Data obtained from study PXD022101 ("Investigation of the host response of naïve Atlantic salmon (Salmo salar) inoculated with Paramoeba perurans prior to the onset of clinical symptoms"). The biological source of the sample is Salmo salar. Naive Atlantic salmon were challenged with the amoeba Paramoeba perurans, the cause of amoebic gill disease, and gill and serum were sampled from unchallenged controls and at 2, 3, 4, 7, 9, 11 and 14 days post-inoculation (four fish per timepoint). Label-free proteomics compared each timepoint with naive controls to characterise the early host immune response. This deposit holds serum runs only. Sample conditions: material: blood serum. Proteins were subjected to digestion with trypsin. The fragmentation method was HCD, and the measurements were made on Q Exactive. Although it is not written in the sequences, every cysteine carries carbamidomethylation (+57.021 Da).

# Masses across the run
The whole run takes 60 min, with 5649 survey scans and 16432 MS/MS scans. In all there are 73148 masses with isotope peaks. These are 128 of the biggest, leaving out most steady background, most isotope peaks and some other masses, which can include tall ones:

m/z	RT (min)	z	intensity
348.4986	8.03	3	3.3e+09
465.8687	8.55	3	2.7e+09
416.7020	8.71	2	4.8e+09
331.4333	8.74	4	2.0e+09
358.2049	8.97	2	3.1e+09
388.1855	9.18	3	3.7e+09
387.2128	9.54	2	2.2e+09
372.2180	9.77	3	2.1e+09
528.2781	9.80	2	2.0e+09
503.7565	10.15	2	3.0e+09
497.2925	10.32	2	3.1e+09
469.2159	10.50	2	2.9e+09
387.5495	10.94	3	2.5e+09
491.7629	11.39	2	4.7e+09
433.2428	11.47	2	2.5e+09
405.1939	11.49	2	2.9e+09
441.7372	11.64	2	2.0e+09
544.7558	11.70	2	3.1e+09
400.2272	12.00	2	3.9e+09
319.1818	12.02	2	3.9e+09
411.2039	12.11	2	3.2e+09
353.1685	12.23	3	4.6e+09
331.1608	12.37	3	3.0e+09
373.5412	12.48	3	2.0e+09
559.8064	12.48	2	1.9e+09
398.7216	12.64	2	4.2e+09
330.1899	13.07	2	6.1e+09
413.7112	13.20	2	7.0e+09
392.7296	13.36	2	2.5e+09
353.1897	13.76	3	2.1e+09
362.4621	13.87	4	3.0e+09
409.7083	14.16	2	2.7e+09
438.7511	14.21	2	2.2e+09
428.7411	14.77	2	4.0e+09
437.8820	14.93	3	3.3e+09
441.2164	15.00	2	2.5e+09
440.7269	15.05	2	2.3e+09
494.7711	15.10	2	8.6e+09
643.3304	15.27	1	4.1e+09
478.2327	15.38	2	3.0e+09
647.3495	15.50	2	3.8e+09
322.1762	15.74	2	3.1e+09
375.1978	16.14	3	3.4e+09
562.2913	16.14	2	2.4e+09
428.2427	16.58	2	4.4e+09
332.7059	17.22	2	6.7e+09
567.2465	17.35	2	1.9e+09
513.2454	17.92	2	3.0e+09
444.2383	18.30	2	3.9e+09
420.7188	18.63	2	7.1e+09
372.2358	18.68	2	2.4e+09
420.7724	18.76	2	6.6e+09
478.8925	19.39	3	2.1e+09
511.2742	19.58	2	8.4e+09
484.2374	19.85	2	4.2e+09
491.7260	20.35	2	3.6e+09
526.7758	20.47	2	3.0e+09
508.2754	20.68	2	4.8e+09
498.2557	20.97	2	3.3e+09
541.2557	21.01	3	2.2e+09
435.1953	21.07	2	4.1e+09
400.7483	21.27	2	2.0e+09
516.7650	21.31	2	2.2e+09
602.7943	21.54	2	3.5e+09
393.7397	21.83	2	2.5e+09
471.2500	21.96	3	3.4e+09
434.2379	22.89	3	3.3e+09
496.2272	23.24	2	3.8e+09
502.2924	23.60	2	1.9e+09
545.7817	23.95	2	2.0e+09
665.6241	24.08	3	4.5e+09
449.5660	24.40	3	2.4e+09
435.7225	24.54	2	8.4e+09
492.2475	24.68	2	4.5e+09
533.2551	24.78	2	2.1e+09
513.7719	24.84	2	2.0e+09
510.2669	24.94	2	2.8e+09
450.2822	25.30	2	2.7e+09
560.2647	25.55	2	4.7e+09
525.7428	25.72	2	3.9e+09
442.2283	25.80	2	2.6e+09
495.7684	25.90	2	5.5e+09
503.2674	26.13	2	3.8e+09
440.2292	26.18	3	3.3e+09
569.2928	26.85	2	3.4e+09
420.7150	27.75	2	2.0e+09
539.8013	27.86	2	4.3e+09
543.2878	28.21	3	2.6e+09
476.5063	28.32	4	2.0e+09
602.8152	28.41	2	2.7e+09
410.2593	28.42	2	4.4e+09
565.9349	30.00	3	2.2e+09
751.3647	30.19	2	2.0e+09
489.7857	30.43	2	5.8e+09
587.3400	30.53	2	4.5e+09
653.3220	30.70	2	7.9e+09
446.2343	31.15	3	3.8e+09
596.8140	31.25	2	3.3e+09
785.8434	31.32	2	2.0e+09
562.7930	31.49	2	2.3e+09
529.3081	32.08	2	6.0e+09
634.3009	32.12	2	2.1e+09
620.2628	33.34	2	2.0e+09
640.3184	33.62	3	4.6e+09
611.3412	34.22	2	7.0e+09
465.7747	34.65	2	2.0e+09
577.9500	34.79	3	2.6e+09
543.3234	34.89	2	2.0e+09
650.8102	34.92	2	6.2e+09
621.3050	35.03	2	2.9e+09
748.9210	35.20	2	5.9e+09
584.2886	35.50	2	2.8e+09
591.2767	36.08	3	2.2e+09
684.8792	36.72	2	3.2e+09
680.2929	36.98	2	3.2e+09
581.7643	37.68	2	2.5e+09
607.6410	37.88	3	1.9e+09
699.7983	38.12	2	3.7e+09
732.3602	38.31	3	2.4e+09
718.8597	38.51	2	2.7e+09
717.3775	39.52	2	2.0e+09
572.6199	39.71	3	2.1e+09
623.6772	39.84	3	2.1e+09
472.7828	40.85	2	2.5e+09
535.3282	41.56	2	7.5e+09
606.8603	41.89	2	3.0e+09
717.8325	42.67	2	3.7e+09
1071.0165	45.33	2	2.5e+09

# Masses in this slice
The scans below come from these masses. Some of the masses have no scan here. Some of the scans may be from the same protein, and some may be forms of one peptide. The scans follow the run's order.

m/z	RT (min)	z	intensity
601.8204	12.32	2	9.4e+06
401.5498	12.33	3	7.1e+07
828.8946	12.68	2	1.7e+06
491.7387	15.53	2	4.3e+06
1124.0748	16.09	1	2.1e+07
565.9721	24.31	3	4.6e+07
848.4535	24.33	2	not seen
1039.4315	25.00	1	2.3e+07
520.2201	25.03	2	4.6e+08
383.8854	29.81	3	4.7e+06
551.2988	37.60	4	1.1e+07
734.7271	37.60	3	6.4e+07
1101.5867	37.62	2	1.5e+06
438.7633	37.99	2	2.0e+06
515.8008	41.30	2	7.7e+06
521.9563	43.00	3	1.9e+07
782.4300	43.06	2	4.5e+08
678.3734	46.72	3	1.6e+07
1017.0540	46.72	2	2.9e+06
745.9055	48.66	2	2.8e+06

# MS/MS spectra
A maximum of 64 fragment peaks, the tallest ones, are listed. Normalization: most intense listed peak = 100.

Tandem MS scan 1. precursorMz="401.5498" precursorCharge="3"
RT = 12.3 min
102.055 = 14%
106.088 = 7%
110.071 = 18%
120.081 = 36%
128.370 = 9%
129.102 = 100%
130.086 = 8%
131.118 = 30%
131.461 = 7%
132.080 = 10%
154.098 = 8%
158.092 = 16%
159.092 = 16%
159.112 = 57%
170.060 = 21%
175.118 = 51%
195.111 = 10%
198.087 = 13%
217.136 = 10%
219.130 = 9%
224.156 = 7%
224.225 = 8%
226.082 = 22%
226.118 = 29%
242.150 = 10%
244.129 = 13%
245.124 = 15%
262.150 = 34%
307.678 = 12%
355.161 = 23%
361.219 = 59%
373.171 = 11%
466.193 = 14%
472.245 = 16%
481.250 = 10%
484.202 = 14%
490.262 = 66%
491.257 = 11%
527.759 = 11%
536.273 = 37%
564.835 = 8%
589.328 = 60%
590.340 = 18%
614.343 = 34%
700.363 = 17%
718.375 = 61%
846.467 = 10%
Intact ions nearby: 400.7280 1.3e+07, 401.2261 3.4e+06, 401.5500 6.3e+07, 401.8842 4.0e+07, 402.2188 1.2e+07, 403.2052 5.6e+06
Call: IQDKEVEVSR
Estimated confidence: near certain
Peak annotations: [(175.118, "y1+"), (262.150, "y2+"), (361.219, "y3+"), (490.262, "y4+"), (589.328, "y5+"), (718.375, "y6+"), (846.467, "y7+"), (481.250, "y8++"), (242.150, "b2+"), (158.092, "y1-NH3+"), (245.124, "y2-NH3+"), (700.363, "y6-H2O+"), (536.273, "y9-H2O++"), (244.129, "int. DK"), (355.161, "int. DKE-H2O"), (373.171, "int. DKE"), (102.055, "E immonium")]

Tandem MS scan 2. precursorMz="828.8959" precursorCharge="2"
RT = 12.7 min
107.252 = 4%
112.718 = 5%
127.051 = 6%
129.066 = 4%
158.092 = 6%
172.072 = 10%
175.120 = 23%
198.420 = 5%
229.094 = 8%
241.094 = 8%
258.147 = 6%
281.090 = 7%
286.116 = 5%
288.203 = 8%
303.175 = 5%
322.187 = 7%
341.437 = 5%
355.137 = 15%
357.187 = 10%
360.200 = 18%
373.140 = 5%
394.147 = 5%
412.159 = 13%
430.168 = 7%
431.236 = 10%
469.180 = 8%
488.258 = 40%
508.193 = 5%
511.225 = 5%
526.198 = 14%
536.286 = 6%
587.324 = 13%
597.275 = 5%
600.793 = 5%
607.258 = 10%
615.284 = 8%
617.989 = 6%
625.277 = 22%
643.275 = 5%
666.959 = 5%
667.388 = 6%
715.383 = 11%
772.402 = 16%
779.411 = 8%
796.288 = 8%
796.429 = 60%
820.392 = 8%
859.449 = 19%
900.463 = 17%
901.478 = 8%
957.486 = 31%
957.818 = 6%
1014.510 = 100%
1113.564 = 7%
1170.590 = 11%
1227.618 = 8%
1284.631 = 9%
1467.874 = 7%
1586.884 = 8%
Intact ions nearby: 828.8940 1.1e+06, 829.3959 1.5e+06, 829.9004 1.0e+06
Call: GGGSGGGGGVGGAGGGAVGAGQR
Estimated confidence: near certain
Peak annotations: [(175.120, "y1+"), (303.175, "y2+"), (360.200, "y3+"), (431.236, "y4+"), (488.258, "y5+"), (587.324, "y6+"), (715.383, "y8+"), (772.402, "y9+"), (900.463, "y11+"), (957.486, "y12+"), (1014.510, "y13+"), (1113.564, "y14+"), (1170.590, "y15+"), (1227.618, "y16+"), (1284.631, "y17+"), (172.072, "b3+"), (373.140, "b6+"), (430.168, "b7+"), (643.275, "b10+"), (158.092, "y1-NH3+"), (241.094, "b4-H2O+"), (355.137, "b6-H2O+"), (412.159, "b7-H2O+"), (469.180, "b8-H2O+"), (526.198, "b9-H2O+"), (625.277, "b10-H2O+"), (615.284, "a10+"), (820.392, "p-NH3++"), (129.066, "int. GA"), (229.094, "int. GGGG")]

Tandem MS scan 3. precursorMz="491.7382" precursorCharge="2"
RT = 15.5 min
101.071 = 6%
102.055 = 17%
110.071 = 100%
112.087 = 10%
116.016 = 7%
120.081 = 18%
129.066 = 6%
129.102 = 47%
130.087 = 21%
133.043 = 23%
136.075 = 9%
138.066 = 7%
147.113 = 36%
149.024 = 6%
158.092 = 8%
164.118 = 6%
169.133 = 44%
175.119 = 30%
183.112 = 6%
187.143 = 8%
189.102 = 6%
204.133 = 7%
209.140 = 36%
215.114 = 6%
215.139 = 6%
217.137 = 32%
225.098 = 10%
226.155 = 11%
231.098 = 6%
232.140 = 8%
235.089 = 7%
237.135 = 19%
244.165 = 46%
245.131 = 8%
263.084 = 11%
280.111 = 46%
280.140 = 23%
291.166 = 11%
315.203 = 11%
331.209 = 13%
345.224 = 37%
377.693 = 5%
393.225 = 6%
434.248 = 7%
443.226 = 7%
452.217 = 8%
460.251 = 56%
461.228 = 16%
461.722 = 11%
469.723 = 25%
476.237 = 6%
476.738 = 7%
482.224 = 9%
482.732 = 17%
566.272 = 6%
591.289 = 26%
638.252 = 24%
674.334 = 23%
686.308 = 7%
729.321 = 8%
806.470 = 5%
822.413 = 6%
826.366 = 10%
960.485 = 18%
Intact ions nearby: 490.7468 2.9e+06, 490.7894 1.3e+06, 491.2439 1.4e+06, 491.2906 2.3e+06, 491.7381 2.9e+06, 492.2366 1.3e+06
Call: HVTYDLGR, carrying a sodium ion in place of a proton (+21.982 Da) at an undetermined site
Estimated confidence: very likely
Peak annotations: [(175.119, "y1+"), (232.140, "y2+"), (345.224, "y3+"), (237.135, "b2+"), (638.252, "b5+"), (158.092, "y1-NH3+"), (215.114, "y2-NH3+"), (729.321, "y6-NH3+"), (209.140, "a2+"), (482.732, "p-H2O++"), (110.071, "H immonium"), (112.087, "R-NH3 immonium"), (136.075, "Y immonium")]

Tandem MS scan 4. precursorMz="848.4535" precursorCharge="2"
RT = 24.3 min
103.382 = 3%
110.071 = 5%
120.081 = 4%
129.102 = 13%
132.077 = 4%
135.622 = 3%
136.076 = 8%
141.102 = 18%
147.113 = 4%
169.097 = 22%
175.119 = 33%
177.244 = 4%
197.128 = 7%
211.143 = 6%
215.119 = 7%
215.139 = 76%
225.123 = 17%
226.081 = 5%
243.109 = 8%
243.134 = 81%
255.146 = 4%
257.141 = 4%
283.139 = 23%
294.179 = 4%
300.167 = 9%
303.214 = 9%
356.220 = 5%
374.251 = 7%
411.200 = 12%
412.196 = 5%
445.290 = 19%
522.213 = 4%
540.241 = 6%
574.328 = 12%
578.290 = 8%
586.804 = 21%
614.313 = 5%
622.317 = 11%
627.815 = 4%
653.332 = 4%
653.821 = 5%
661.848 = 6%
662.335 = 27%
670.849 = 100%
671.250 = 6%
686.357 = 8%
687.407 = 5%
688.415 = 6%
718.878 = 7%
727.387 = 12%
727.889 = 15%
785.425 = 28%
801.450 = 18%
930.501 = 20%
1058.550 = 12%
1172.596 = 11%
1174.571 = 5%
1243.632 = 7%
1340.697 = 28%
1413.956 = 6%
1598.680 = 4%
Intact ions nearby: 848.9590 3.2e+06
Call: ELLPANQENLEAAKR
Estimated confidence: near certain
Peak annotations: [(175.119, "y1+"), (303.214, "y2+"), (374.251, "y3+"), (445.290, "y4+"), (574.328, "y5+"), (687.407, "y6+"), (801.450, "y7+"), (930.501, "y8+"), (1058.550, "y9+"), (1172.596, "y10+"), (586.804, "y10++"), (1243.632, "y11+"), (622.317, "y11++"), (1340.697, "y12+"), (670.849, "y12++"), (727.387, "y13++"), (243.134, "b2+"), (356.220, "b3+"), (578.290, "y10-NH3++"), (661.848, "y12-H2O++"), (662.335, "y12-NH3++"), (718.878, "y13-NH3++"), (225.123, "b2-H2O+"), (215.139, "a2+"), (141.102, "int. PA-CO"), (169.097, "int. PA"), (211.143, "int. LP"), (243.109, "int. NQ"), (283.139, "int. PAN"), (411.200, "int. PANQ"), (540.241, "int. PANQE"), (727.889, "y13++ 13C")]

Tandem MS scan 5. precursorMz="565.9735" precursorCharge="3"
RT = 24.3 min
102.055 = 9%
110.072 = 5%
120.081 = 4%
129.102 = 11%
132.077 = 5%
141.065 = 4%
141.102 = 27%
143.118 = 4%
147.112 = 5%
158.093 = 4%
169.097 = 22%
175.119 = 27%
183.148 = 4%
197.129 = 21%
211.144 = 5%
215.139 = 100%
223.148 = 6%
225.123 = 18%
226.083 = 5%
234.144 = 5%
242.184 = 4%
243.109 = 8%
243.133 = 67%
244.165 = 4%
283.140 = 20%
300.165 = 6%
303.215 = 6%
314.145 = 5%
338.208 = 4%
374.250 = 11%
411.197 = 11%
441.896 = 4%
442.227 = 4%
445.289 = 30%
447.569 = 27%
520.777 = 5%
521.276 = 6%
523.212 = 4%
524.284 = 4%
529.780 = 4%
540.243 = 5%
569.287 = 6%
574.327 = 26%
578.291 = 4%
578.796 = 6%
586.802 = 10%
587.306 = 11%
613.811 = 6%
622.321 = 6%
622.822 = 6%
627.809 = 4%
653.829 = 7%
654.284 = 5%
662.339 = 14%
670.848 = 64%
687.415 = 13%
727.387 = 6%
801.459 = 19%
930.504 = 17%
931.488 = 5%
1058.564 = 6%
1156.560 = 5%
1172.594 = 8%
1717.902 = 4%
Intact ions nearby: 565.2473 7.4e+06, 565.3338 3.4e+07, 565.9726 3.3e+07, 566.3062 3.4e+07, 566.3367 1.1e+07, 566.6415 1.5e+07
The same neutral mass as scan 4, in a different charge state and at about the same time. Shared peaks include that scan's y7+, y8+, y9+, y10+, y10++, y11++, y12++ and y13++.
Call: ELLPANQENLEAAKR
Estimated confidence: near certain
Peak annotations: [(175.119, "y1+"), (303.215, "y2+"), (374.250, "y3+"), (445.289, "y4+"), (223.148, "y4++"), (574.327, "y5+"), (687.415, "y6+"), (801.459, "y7+"), (930.504, "y8+"), (1058.564, "y9+"), (529.780, "y9++"), (1172.594, "y10+"), (586.802, "y10++"), (622.321, "y11++"), (670.848, "y12++"), (447.569, "y12+++"), (727.387, "y13++"), (243.133, "b2+"), (158.093, "y1-NH3+"), (520.777, "y9-H2O++"), (521.276, "y9-NH3++"), (578.291, "y10-NH3++"), (613.811, "y11-NH3++"), (662.339, "y12-NH3++"), (225.123, "b2-H2O+"), (338.208, "b3-H2O+"), (102.055, "a1+"), (215.139, "a2+"), (141.102, "int. PA-CO"), (169.097, "int. PA"), (183.148, "int. LP-CO"), (211.144, "int. LP"), (243.109, "int. NQ"), (283.140, "int. PAN"), (314.145, "int. ANQ"), (411.197, "int. PANQ"), (540.243, "int. PANQE"), (654.284, "int. PANQEN"), (587.306, "y10++ 13C"), (622.822, "y11++ 13C")]

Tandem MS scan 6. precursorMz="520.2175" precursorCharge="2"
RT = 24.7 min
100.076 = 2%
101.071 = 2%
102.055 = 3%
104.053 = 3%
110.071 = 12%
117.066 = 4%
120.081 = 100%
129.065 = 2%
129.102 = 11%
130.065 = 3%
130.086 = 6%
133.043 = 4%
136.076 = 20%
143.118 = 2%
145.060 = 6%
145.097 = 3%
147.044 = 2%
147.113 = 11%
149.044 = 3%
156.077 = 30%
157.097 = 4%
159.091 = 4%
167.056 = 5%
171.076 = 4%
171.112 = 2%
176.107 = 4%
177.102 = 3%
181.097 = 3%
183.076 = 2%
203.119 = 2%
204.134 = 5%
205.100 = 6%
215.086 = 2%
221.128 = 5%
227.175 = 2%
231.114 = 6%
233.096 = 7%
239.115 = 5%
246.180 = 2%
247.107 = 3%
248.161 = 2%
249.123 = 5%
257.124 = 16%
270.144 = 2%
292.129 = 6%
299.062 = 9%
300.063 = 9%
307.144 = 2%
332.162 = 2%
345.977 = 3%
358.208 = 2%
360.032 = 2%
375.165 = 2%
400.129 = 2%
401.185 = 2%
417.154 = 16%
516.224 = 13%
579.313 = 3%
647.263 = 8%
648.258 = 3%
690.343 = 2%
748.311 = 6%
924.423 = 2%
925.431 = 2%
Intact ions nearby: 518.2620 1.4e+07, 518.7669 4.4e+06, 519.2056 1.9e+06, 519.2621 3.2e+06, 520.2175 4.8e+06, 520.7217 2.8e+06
Call: SGFTMVCTH
Estimated confidence: near certain
Peak annotations: [(156.077, "y1+"), (257.124, "y2+"), (417.154, "y3+"), (516.224, "y4+"), (647.263, "y5+"), (748.311, "y6+"), (145.060, "b2+"), (292.129, "b3+"), (239.115, "y2-H2O+"), (375.165, "b4-H2O+"), (117.066, "a2+"), (203.119, "int. MV-CO"), (205.100, "int. TM-CO"), (215.086, "int. TM-H2O"), (221.128, "int. FT-CO"), (231.114, "int. MV"), (233.096, "int. TM"), (249.123, "int. FT"), (332.162, "int. TMV"), (104.053, "M immonium"), (110.071, "H immonium"), (120.081, "F immonium"), (133.043, "C(cam) immonium")]

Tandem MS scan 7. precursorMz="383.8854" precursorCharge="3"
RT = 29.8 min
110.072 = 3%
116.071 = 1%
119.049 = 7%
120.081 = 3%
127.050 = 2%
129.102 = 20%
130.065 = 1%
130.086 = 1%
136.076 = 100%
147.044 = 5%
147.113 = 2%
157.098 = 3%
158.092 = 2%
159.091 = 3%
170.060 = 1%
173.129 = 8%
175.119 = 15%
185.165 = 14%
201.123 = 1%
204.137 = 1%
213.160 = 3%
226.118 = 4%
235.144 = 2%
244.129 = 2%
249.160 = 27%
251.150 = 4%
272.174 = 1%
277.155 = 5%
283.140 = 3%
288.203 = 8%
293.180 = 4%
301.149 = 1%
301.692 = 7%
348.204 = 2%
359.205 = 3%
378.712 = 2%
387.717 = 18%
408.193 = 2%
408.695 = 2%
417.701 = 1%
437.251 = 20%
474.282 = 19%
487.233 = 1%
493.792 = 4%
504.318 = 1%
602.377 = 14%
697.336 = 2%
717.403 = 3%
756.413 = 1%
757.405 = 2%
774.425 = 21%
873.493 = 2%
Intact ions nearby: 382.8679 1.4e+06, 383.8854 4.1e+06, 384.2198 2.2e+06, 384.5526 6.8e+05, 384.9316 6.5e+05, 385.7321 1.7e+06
Call: YLVGDKWIR
Estimated confidence: near certain
Peak annotations: [(175.119, "y1+"), (288.203, "y2+"), (474.282, "y3+"), (602.377, "y4+"), (301.692, "y4++"), (717.403, "y5+"), (359.205, "y5++"), (774.425, "y6+"), (387.717, "y6++"), (873.493, "y7+"), (437.251, "y7++"), (493.792, "y8++"), (277.155, "b2+"), (158.092, "y1-NH3+"), (293.180, "y4-NH3++"), (756.413, "y6-H2O+"), (757.405, "y6-NH3+"), (378.712, "y6-H2O++"), (249.160, "a2+"), (129.102, "int. VG-CO"), (157.098, "int. VG"), (185.165, "int. LV-CO"), (213.160, "int. LV"), (244.129, "int. DK"), (301.149, "int. GDK"), (487.233, "int. GDKW"), (136.076, "Y immonium"), (159.091, "W immonium")]

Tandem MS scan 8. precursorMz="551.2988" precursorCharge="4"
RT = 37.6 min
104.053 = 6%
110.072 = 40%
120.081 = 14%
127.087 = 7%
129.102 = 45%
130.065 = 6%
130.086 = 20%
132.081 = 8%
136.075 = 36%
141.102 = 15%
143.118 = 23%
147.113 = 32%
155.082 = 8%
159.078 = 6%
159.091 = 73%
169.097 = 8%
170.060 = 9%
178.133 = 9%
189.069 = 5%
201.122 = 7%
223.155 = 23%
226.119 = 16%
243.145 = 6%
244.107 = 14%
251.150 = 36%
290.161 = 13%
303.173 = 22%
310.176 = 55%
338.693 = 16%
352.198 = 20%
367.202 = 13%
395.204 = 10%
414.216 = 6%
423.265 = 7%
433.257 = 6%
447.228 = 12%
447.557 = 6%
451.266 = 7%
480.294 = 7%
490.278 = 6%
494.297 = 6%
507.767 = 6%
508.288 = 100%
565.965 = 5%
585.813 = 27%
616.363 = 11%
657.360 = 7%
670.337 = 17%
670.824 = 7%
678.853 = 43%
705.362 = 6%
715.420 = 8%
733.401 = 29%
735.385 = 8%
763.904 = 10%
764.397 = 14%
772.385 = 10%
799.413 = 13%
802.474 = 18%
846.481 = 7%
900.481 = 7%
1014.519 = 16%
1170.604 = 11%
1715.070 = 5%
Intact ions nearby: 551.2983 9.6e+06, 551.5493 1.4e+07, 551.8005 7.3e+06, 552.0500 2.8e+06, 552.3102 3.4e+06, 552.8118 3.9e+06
Call: HITVGPAGIWGVNKDYAIYK
Estimated confidence: near certain
Peak annotations: [(147.113, "y1+"), (310.176, "y2+"), (423.265, "y3+"), (494.297, "y4+"), (657.360, "y5+"), (772.385, "y6+"), (900.481, "y7+"), (1014.519, "y8+"), (507.767, "y8++"), (1170.604, "y10+"), (585.813, "y10++"), (678.853, "y11++"), (735.385, "y12++"), (763.904, "y13++"), (799.413, "y14++"), (251.150, "b2+"), (352.198, "b3+"), (451.266, "b4+"), (508.288, "b5+"), (303.173, "b6++"), (338.693, "b7++"), (733.401, "b8+"), (367.202, "b8++"), (846.481, "b9+"), (129.102, "y1-H2O+"), (130.086, "y1-NH3+"), (670.337, "y11-NH3++"), (433.257, "b4-H2O+"), (490.278, "b5-H2O+"), (764.397, "b15-H2O++"), (223.155, "a2+"), (480.294, "a5+"), (127.087, "int. GP-CO"), (141.102, "int. PA-CO"), (155.082, "int. GP"), (169.097, "int. PA"), (201.122, "int. TV"), (226.119, "int. GPA"), (243.145, "int. NK"), (244.107, "int. WG"), (414.216, "int. GIWG"), (110.072, "H immonium"), (136.075, "Y immonium"), (159.091, "W immonium")]

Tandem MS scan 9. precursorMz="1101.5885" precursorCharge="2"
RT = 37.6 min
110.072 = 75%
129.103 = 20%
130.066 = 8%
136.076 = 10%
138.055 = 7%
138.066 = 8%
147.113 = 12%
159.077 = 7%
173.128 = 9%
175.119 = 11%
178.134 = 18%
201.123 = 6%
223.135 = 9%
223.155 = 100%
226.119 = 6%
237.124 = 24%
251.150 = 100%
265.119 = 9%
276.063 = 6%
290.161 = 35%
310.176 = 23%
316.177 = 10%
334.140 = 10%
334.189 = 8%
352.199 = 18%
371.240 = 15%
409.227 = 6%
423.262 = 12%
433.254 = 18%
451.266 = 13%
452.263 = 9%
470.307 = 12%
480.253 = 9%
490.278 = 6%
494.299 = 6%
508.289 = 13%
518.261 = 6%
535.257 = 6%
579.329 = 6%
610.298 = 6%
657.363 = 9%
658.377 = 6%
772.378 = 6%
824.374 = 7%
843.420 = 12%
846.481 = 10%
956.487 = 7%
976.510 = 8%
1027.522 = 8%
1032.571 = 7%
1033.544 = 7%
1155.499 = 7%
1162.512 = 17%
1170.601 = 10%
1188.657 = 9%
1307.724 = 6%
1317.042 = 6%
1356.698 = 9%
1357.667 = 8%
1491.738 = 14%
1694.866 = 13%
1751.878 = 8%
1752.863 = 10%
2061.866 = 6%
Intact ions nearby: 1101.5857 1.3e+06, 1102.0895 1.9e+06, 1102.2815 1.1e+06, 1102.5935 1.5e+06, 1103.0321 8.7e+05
The same neutral mass as scan 8, in a different charge state and at about the same time. Recurring here: that scan's b9+, y1+, y2+, y3+, y4+, y5+, y6+ and y10+.
Call: HITVGPAGIWGVNKDYAIYK
Estimated confidence: near certain
Peak annotations: [(147.113, "y1+"), (310.176, "y2+"), (423.262, "y3+"), (494.299, "y4+"), (657.363, "y5+"), (772.378, "y6+"), (1170.601, "y10+"), (1356.698, "y11+"), (1694.866, "y15+"), (976.510, "y18++"), (251.150, "b2+"), (352.199, "b3+"), (451.266, "b4+"), (508.289, "b5+"), (846.481, "b9+"), (1032.571, "b10+"), (1188.657, "b12+"), (129.103, "y1-H2O+"), (334.189, "b3-H2O+"), (433.254, "b4-H2O+"), (490.278, "b5-H2O+"), (658.377, "b7-H2O+"), (223.155, "a2+"), (173.128, "int. TV-CO"), (201.123, "int. TV"), (226.119, "int. GPA"), (110.072, "H immonium"), (136.076, "Y immonium")]

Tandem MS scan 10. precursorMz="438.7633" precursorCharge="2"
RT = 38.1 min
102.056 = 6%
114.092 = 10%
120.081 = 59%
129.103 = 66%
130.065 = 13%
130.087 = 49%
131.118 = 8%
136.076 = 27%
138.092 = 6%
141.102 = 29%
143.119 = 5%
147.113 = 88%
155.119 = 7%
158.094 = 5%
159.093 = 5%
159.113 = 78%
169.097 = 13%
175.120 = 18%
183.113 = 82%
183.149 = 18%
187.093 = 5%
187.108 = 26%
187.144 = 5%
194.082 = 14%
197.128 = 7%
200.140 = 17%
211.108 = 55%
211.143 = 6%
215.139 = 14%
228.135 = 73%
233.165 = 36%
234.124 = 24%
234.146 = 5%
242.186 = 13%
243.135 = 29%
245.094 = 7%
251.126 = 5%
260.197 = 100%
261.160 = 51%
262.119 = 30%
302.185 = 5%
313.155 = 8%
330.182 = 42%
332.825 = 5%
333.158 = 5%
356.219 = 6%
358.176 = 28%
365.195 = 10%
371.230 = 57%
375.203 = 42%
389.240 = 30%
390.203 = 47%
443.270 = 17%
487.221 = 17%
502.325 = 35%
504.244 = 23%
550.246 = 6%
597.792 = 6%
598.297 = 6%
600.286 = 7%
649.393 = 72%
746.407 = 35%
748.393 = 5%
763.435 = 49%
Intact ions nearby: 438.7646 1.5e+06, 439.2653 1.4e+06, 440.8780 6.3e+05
Call: INFLEIK
Estimated confidence: near certain
Peak annotations: [(147.113, "y1+"), (260.197, "y2+"), (389.240, "y3+"), (502.325, "y4+"), (649.393, "y5+"), (763.435, "y6+"), (228.135, "b2+"), (375.203, "b3+"), (129.103, "y1-H2O+"), (130.087, "y1-NH3+"), (242.186, "y2-H2O+"), (371.230, "y3-H2O+"), (746.407, "y6-NH3+"), (211.108, "b2-NH3+"), (358.176, "b3-NH3+"), (200.140, "a2+"), (215.139, "int. LE-CO"), (233.165, "int. FL-CO"), (234.124, "int. NF-CO"), (243.135, "int. LE"), (261.160, "int. FL"), (262.119, "int. NF"), (356.219, "int. LEI"), (390.203, "int. FLE"), (504.244, "int. NFLE"), (102.056, "E immonium"), (120.081, "F immonium")]

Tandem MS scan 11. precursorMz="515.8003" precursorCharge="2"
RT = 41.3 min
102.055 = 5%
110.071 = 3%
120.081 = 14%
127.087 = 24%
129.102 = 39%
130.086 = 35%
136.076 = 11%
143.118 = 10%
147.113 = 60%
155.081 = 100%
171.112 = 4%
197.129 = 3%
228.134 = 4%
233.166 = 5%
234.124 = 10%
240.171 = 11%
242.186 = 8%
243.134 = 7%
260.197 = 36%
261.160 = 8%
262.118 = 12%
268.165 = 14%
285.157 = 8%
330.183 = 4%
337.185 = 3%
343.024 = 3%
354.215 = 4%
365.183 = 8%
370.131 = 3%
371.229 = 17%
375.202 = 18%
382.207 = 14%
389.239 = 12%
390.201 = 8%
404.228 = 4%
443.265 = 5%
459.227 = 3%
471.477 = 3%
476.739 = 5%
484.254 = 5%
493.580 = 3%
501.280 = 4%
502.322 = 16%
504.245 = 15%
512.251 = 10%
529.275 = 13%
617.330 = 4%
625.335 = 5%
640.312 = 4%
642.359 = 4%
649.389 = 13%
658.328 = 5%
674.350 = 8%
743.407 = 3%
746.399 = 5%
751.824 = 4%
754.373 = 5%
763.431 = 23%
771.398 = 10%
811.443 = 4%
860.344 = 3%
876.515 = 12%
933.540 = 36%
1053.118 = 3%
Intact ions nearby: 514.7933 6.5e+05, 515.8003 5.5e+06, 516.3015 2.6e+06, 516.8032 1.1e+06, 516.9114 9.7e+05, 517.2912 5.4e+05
Against scan 10, this peptide measures about 154.07 Da heavier. Recurring here: scan 10's y1+, y2+, y3+, y4+, y5+ and y6+. Moved by the same mass: scan 10's b2+ to 382.207 (b4+ here), b3+ to 529.275 (b5+ here).
Call: PGINFLEIK
Estimated confidence: near certain
Peak annotations: [(147.113, "y1+"), (260.197, "y2+"), (389.239, "y3+"), (502.322, "y4+"), (649.389, "y5+"), (763.431, "y6+"), (876.515, "y7+"), (933.540, "y8+"), (155.081, "b2+"), (268.165, "b3+"), (382.207, "b4+"), (529.275, "b5+"), (642.359, "b6+"), (771.398, "b7+"), (129.102, "y1-H2O+"), (130.086, "y1-NH3+"), (242.186, "y2-H2O+"), (371.229, "y3-H2O+"), (746.399, "y6-NH3+"), (365.183, "b4-NH3+"), (512.251, "b5-NH3+"), (625.335, "b6-NH3+"), (754.373, "b7-NH3+"), (127.087, "a2+"), (240.171, "a3+"), (354.215, "a4+"), (501.280, "a5+"), (743.407, "a7+"), (143.118, "int. GI-CO"), (171.112, "int. GI"), (228.134, "int. IN"), (233.166, "int. FL-CO"), (234.124, "int. NF-CO"), (243.134, "int. LE"), (261.160, "int. FL"), (262.118, "int. NF"), (285.157, "int. GIN"), (375.202, "int. INF"), (390.201, "int. FLE"), (504.245, "int. NFLE"), (102.055, "E immonium"), (120.081, "F immonium")]

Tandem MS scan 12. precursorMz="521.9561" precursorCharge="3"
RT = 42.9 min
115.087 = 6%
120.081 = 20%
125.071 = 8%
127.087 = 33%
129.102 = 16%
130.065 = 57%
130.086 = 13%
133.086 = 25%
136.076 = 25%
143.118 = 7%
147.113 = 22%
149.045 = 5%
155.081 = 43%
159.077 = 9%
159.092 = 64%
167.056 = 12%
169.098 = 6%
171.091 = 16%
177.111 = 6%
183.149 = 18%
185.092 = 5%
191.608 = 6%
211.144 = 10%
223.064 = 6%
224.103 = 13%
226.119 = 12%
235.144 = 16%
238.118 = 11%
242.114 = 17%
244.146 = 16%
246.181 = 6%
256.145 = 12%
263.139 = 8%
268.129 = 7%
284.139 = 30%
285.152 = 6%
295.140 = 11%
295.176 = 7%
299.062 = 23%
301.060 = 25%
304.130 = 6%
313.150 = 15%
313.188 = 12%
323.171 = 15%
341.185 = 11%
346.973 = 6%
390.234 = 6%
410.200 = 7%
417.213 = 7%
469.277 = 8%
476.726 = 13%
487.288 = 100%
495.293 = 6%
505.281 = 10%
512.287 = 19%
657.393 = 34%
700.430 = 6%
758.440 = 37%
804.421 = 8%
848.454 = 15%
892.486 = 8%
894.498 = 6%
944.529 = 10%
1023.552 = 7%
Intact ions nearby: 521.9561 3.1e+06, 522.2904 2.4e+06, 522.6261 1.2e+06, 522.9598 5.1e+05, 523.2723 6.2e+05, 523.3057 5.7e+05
Call: GPASPLPWTGLPGSVK
Estimated confidence: near certain
Peak annotations: [(147.113, "y1+"), (246.181, "y2+"), (390.234, "y4+"), (487.288, "y5+"), (244.146, "y5++"), (657.393, "y7+"), (758.440, "y8+"), (944.529, "y9+"), (155.081, "b2+"), (226.119, "b3+"), (313.150, "b4+"), (410.200, "b5+"), (129.102, "y1-H2O+"), (130.086, "y1-NH3+"), (469.277, "y5-H2O+"), (235.144, "y5-H2O++"), (512.287, "y10-H2O++"), (295.140, "b4-H2O+"), (505.281, "b6-H2O+"), (127.087, "a2+"), (159.077, "int. AS"), (169.098, "int. PA"), (183.149, "int. PL-CO"), (185.092, "int. SP"), (211.144, "int. PL"), (224.103, "int. PGS-H2O"), (242.114, "int. PGS"), (256.145, "int. PW-CO"), (284.139, "int. PW"), (341.185, "int. PGSV"), (159.092, "W immonium")]

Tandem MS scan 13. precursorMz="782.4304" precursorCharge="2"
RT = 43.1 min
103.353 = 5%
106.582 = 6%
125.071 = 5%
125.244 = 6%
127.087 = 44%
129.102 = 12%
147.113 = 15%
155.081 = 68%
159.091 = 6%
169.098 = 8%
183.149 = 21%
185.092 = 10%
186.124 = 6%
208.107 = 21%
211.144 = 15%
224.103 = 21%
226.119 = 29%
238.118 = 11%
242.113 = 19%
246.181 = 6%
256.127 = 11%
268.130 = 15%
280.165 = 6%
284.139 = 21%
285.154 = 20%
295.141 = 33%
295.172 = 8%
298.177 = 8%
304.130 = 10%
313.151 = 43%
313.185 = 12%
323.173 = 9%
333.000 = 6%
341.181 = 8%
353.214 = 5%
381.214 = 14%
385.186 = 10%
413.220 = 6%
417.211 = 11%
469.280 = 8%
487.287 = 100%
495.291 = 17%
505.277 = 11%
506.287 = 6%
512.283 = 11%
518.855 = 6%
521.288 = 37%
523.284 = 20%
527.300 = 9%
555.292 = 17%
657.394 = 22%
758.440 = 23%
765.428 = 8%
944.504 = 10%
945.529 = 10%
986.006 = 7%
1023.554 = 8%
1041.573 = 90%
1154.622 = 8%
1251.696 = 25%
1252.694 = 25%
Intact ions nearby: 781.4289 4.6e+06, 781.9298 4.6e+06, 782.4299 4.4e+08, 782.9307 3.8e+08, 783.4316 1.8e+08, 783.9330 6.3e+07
Same neutral mass as scan 12, in a different charge state and at about the same time. Recurring here: scan 12's b2+, b3+, b4+, y1+, y2+, y5+, y7+ and y8+.
Call: GPASPLPWTGLPGSVK
Estimated confidence: near certain
Peak annotations: [(147.113, "y1+"), (246.181, "y2+"), (487.287, "y5+"), (657.394, "y7+"), (758.440, "y8+"), (1041.573, "y10+"), (521.288, "y10++"), (155.081, "b2+"), (226.119, "b3+"), (313.151, "b4+"), (523.284, "b6+"), (129.102, "y1-H2O+"), (469.280, "y5-H2O+"), (1023.554, "y10-H2O+"), (512.283, "y10-H2O++"), (208.107, "b3-H2O+"), (295.141, "b4-H2O+"), (505.277, "b6-H2O+"), (127.087, "a2+"), (285.154, "a4+"), (495.291, "a6+"), (169.098, "int. PA"), (183.149, "int. PL-CO"), (185.092, "int. SP"), (211.144, "int. PL"), (224.103, "int. PGS-H2O"), (238.118, "int. PAS-H2O"), (242.113, "int. PGS"), (256.127, "int. PAS"), (280.165, "int. SPL-H2O"), (284.139, "int. PW"), (298.177, "int. SPL"), (341.181, "int. PGSV"), (385.186, "int. PWT"), (555.292, "int. PWTGL"), (159.091, "W immonium")]

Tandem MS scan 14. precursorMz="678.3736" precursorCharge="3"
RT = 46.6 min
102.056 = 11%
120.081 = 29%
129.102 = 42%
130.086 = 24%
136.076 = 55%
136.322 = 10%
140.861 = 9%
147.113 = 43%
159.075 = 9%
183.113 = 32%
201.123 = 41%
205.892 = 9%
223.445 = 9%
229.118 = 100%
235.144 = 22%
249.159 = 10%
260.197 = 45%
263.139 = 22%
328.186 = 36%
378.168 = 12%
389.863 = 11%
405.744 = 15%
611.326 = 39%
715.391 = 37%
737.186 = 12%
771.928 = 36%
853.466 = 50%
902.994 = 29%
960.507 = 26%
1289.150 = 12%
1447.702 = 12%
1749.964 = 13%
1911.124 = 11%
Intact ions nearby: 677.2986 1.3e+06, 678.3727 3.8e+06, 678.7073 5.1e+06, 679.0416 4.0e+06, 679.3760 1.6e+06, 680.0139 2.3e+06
Call: IDVYINERPGINFLEIK
Estimated confidence: very likely
Peak annotations: [(147.113, "y1+"), (260.197, "y2+"), (715.391, "y12++"), (771.928, "y13++"), (853.466, "y14++"), (902.994, "y15++"), (960.507, "y16++"), (229.118, "b2+"), (328.186, "b3+"), (129.102, "y1-H2O+"), (130.086, "y1-NH3+"), (201.123, "a2+"), (235.144, "int. VY-CO"), (263.139, "int. VY"), (378.168, "int. DVY"), (102.056, "E immonium"), (120.081, "F immonium"), (136.076, "Y immonium")]

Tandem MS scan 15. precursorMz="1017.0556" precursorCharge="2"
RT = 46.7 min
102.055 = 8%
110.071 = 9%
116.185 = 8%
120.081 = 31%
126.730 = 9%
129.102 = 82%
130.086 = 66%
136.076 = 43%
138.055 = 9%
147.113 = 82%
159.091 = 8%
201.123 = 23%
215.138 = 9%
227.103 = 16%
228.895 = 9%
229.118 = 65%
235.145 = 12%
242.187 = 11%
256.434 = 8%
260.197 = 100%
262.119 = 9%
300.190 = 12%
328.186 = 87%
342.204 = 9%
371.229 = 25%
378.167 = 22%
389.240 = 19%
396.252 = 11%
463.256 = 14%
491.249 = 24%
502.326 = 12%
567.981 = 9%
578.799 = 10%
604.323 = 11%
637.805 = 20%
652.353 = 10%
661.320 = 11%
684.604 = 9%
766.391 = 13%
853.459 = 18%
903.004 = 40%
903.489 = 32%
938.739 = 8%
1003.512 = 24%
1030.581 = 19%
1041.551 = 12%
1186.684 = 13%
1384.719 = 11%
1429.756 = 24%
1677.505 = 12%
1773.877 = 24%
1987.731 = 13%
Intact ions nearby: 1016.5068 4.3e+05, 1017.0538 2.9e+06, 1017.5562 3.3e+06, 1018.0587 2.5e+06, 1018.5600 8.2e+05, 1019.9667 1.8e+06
Same neutral mass as scan 14, in a different charge state and at about the same time. Recurring here: scan 14's b2+, b3+, y1+, y2+, y14++ and y15++.
Call: IDVYINERPGINFLEIK
Estimated confidence: near certain
Peak annotations: [(147.113, "y1+"), (260.197, "y2+"), (389.240, "y3+"), (502.326, "y4+"), (1030.581, "y9+"), (1186.684, "y10+"), (1429.756, "y12+"), (853.459, "y14++"), (903.004, "y15++"), (229.118, "b2+"), (328.186, "b3+"), (491.249, "b4+"), (604.323, "b5+"), (1003.512, "b8+"), (1384.719, "b12+"), (766.391, "b13++"), (129.102, "y1-H2O+"), (130.086, "y1-NH3+"), (242.187, "y2-H2O+"), (371.229, "y3-H2O+"), (201.123, "a2+"), (300.190, "a3+"), (463.256, "a4+"), (262.119, "int. NF"), (378.167, "int. DVY"), (102.055, "E immonium"), (120.081, "F immonium"), (136.076, "Y immonium")]

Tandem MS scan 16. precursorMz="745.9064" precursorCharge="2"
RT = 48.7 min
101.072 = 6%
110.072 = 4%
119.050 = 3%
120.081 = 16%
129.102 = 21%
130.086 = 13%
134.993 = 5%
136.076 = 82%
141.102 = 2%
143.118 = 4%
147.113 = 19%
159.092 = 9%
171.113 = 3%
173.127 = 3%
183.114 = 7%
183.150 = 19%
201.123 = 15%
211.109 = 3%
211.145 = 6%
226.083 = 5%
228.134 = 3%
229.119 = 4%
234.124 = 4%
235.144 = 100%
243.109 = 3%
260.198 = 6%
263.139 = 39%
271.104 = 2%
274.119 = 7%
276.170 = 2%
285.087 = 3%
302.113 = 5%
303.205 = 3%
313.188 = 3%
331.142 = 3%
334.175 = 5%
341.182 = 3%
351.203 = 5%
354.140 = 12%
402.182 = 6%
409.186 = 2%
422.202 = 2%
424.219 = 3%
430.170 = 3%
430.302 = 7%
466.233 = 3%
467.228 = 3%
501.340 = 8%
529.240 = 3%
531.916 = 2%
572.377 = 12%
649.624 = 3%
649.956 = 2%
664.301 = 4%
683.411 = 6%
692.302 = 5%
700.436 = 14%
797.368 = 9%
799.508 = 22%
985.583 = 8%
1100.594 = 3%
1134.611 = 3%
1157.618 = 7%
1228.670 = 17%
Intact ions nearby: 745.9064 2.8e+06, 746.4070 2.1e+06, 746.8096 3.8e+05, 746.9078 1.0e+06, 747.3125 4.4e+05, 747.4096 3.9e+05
Call: YVAGN[+0.9840]WVQAAGLLK
Estimated confidence: near certain
Peak annotations: [(147.113, "y1+"), (260.198, "y2+"), (430.302, "y4+"), (501.340, "y5+"), (572.377, "y6+"), (700.436, "y7+"), (799.508, "y8+"), (985.583, "y9+"), (1228.670, "y12+"), (263.139, "b2+"), (334.175, "b3+"), (692.302, "b6+"), (129.102, "y1-H2O+"), (130.086, "y1-NH3+"), (683.411, "y7-NH3+"), (235.144, "a2+"), (143.118, "int. VA-CO"), (171.113, "int. VA"), (228.134, "int. VQ"), (274.119, "int. N[+0.9840]W-CO"), (302.113, "int. N[+0.9840]W"), (313.188, "int. AAGL"), (430.170, "int. AGN[+0.9840]W"), (529.240, "int. N[+0.9840]WVQ"), (101.072, "Q immonium"), (136.076, "Y immonium"), (159.092, "W immonium")]

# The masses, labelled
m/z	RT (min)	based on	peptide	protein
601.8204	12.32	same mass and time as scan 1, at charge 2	IQDKEVEVSR	Inter-alpha-trypsin inhibitor heavy chain H3 isoform X1 (A0A1S3P657)
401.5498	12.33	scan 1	IQDKEVEVSR	Inter-alpha-trypsin inhibitor heavy chain H3 isoform X1 (A0A1S3P657)
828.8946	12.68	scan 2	GGGSGGGGGVGGAGGGAVGAGQR	Inter-alpha-trypsin inhibitor heavy chain H3 isoform X1 (A0A1S3P657)
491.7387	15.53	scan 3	HVTYDLGR, carrying a sodium ion in place of a proton (+21.982 Da) at an undetermined site	fel
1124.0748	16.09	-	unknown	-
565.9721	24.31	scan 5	ELLPANQENLEAAKR	Inter-alpha-trypsin inhibitor heavy chain H3 isoform X1 (A0A1S3P657)
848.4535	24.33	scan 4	ELLPANQENLEAAKR	Inter-alpha-trypsin inhibitor heavy chain H3 isoform X1 (A0A1S3P657)
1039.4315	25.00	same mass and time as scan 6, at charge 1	SGFTMVCTH	fel
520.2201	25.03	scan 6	SGFTMVCTH	fel
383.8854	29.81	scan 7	YLVGDKWIR	fel
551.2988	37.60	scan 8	HITVGPAGIWGVNKDYAIYK	fel
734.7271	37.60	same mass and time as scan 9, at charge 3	HITVGPAGIWGVNKDYAIYK	fel
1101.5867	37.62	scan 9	HITVGPAGIWGVNKDYAIYK	fel
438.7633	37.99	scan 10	INFLEIK	Inter-alpha-trypsin inhibitor heavy chain H3 isoform X1 (A0A1S3P657)
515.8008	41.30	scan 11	PGINFLEIK	Inter-alpha-trypsin inhibitor heavy chain H3 isoform X1 (A0A1S3P657)
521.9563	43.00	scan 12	GPASPLPWTGLPGSVK	fel
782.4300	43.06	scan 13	GPASPLPWTGLPGSVK	fel
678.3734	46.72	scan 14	IDVYINERPGINFLEIK	Inter-alpha-trypsin inhibitor heavy chain H3 isoform X1 (A0A1S3P657)
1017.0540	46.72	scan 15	IDVYINERPGINFLEIK	Inter-alpha-trypsin inhibitor heavy chain H3 isoform X1 (A0A1S3P657)
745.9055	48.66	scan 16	YVAGN[+0.9840]WVQAAGLLK	fel

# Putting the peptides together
- Scans 1, 2, 4, 5, 10, 11, 14 and 15: 6 peptides of Inter-alpha-trypsin inhibitor heavy chain H3 isoform X1 (LOC106583443, A0A1S3P657). These scans cover residues 171-187, 322-336, 663-685 and 883-892 of its 929 residues.
- Scans 3, 6, 7, 8, 9, 12, 13 and 16: 6 peptides of Fish-egg lectin isoform X1 (fel, A0ABM3F1X3). These scans cover residues 52-60, 67-100, 132-147, 233-240 and 247-255 of its 255 residues.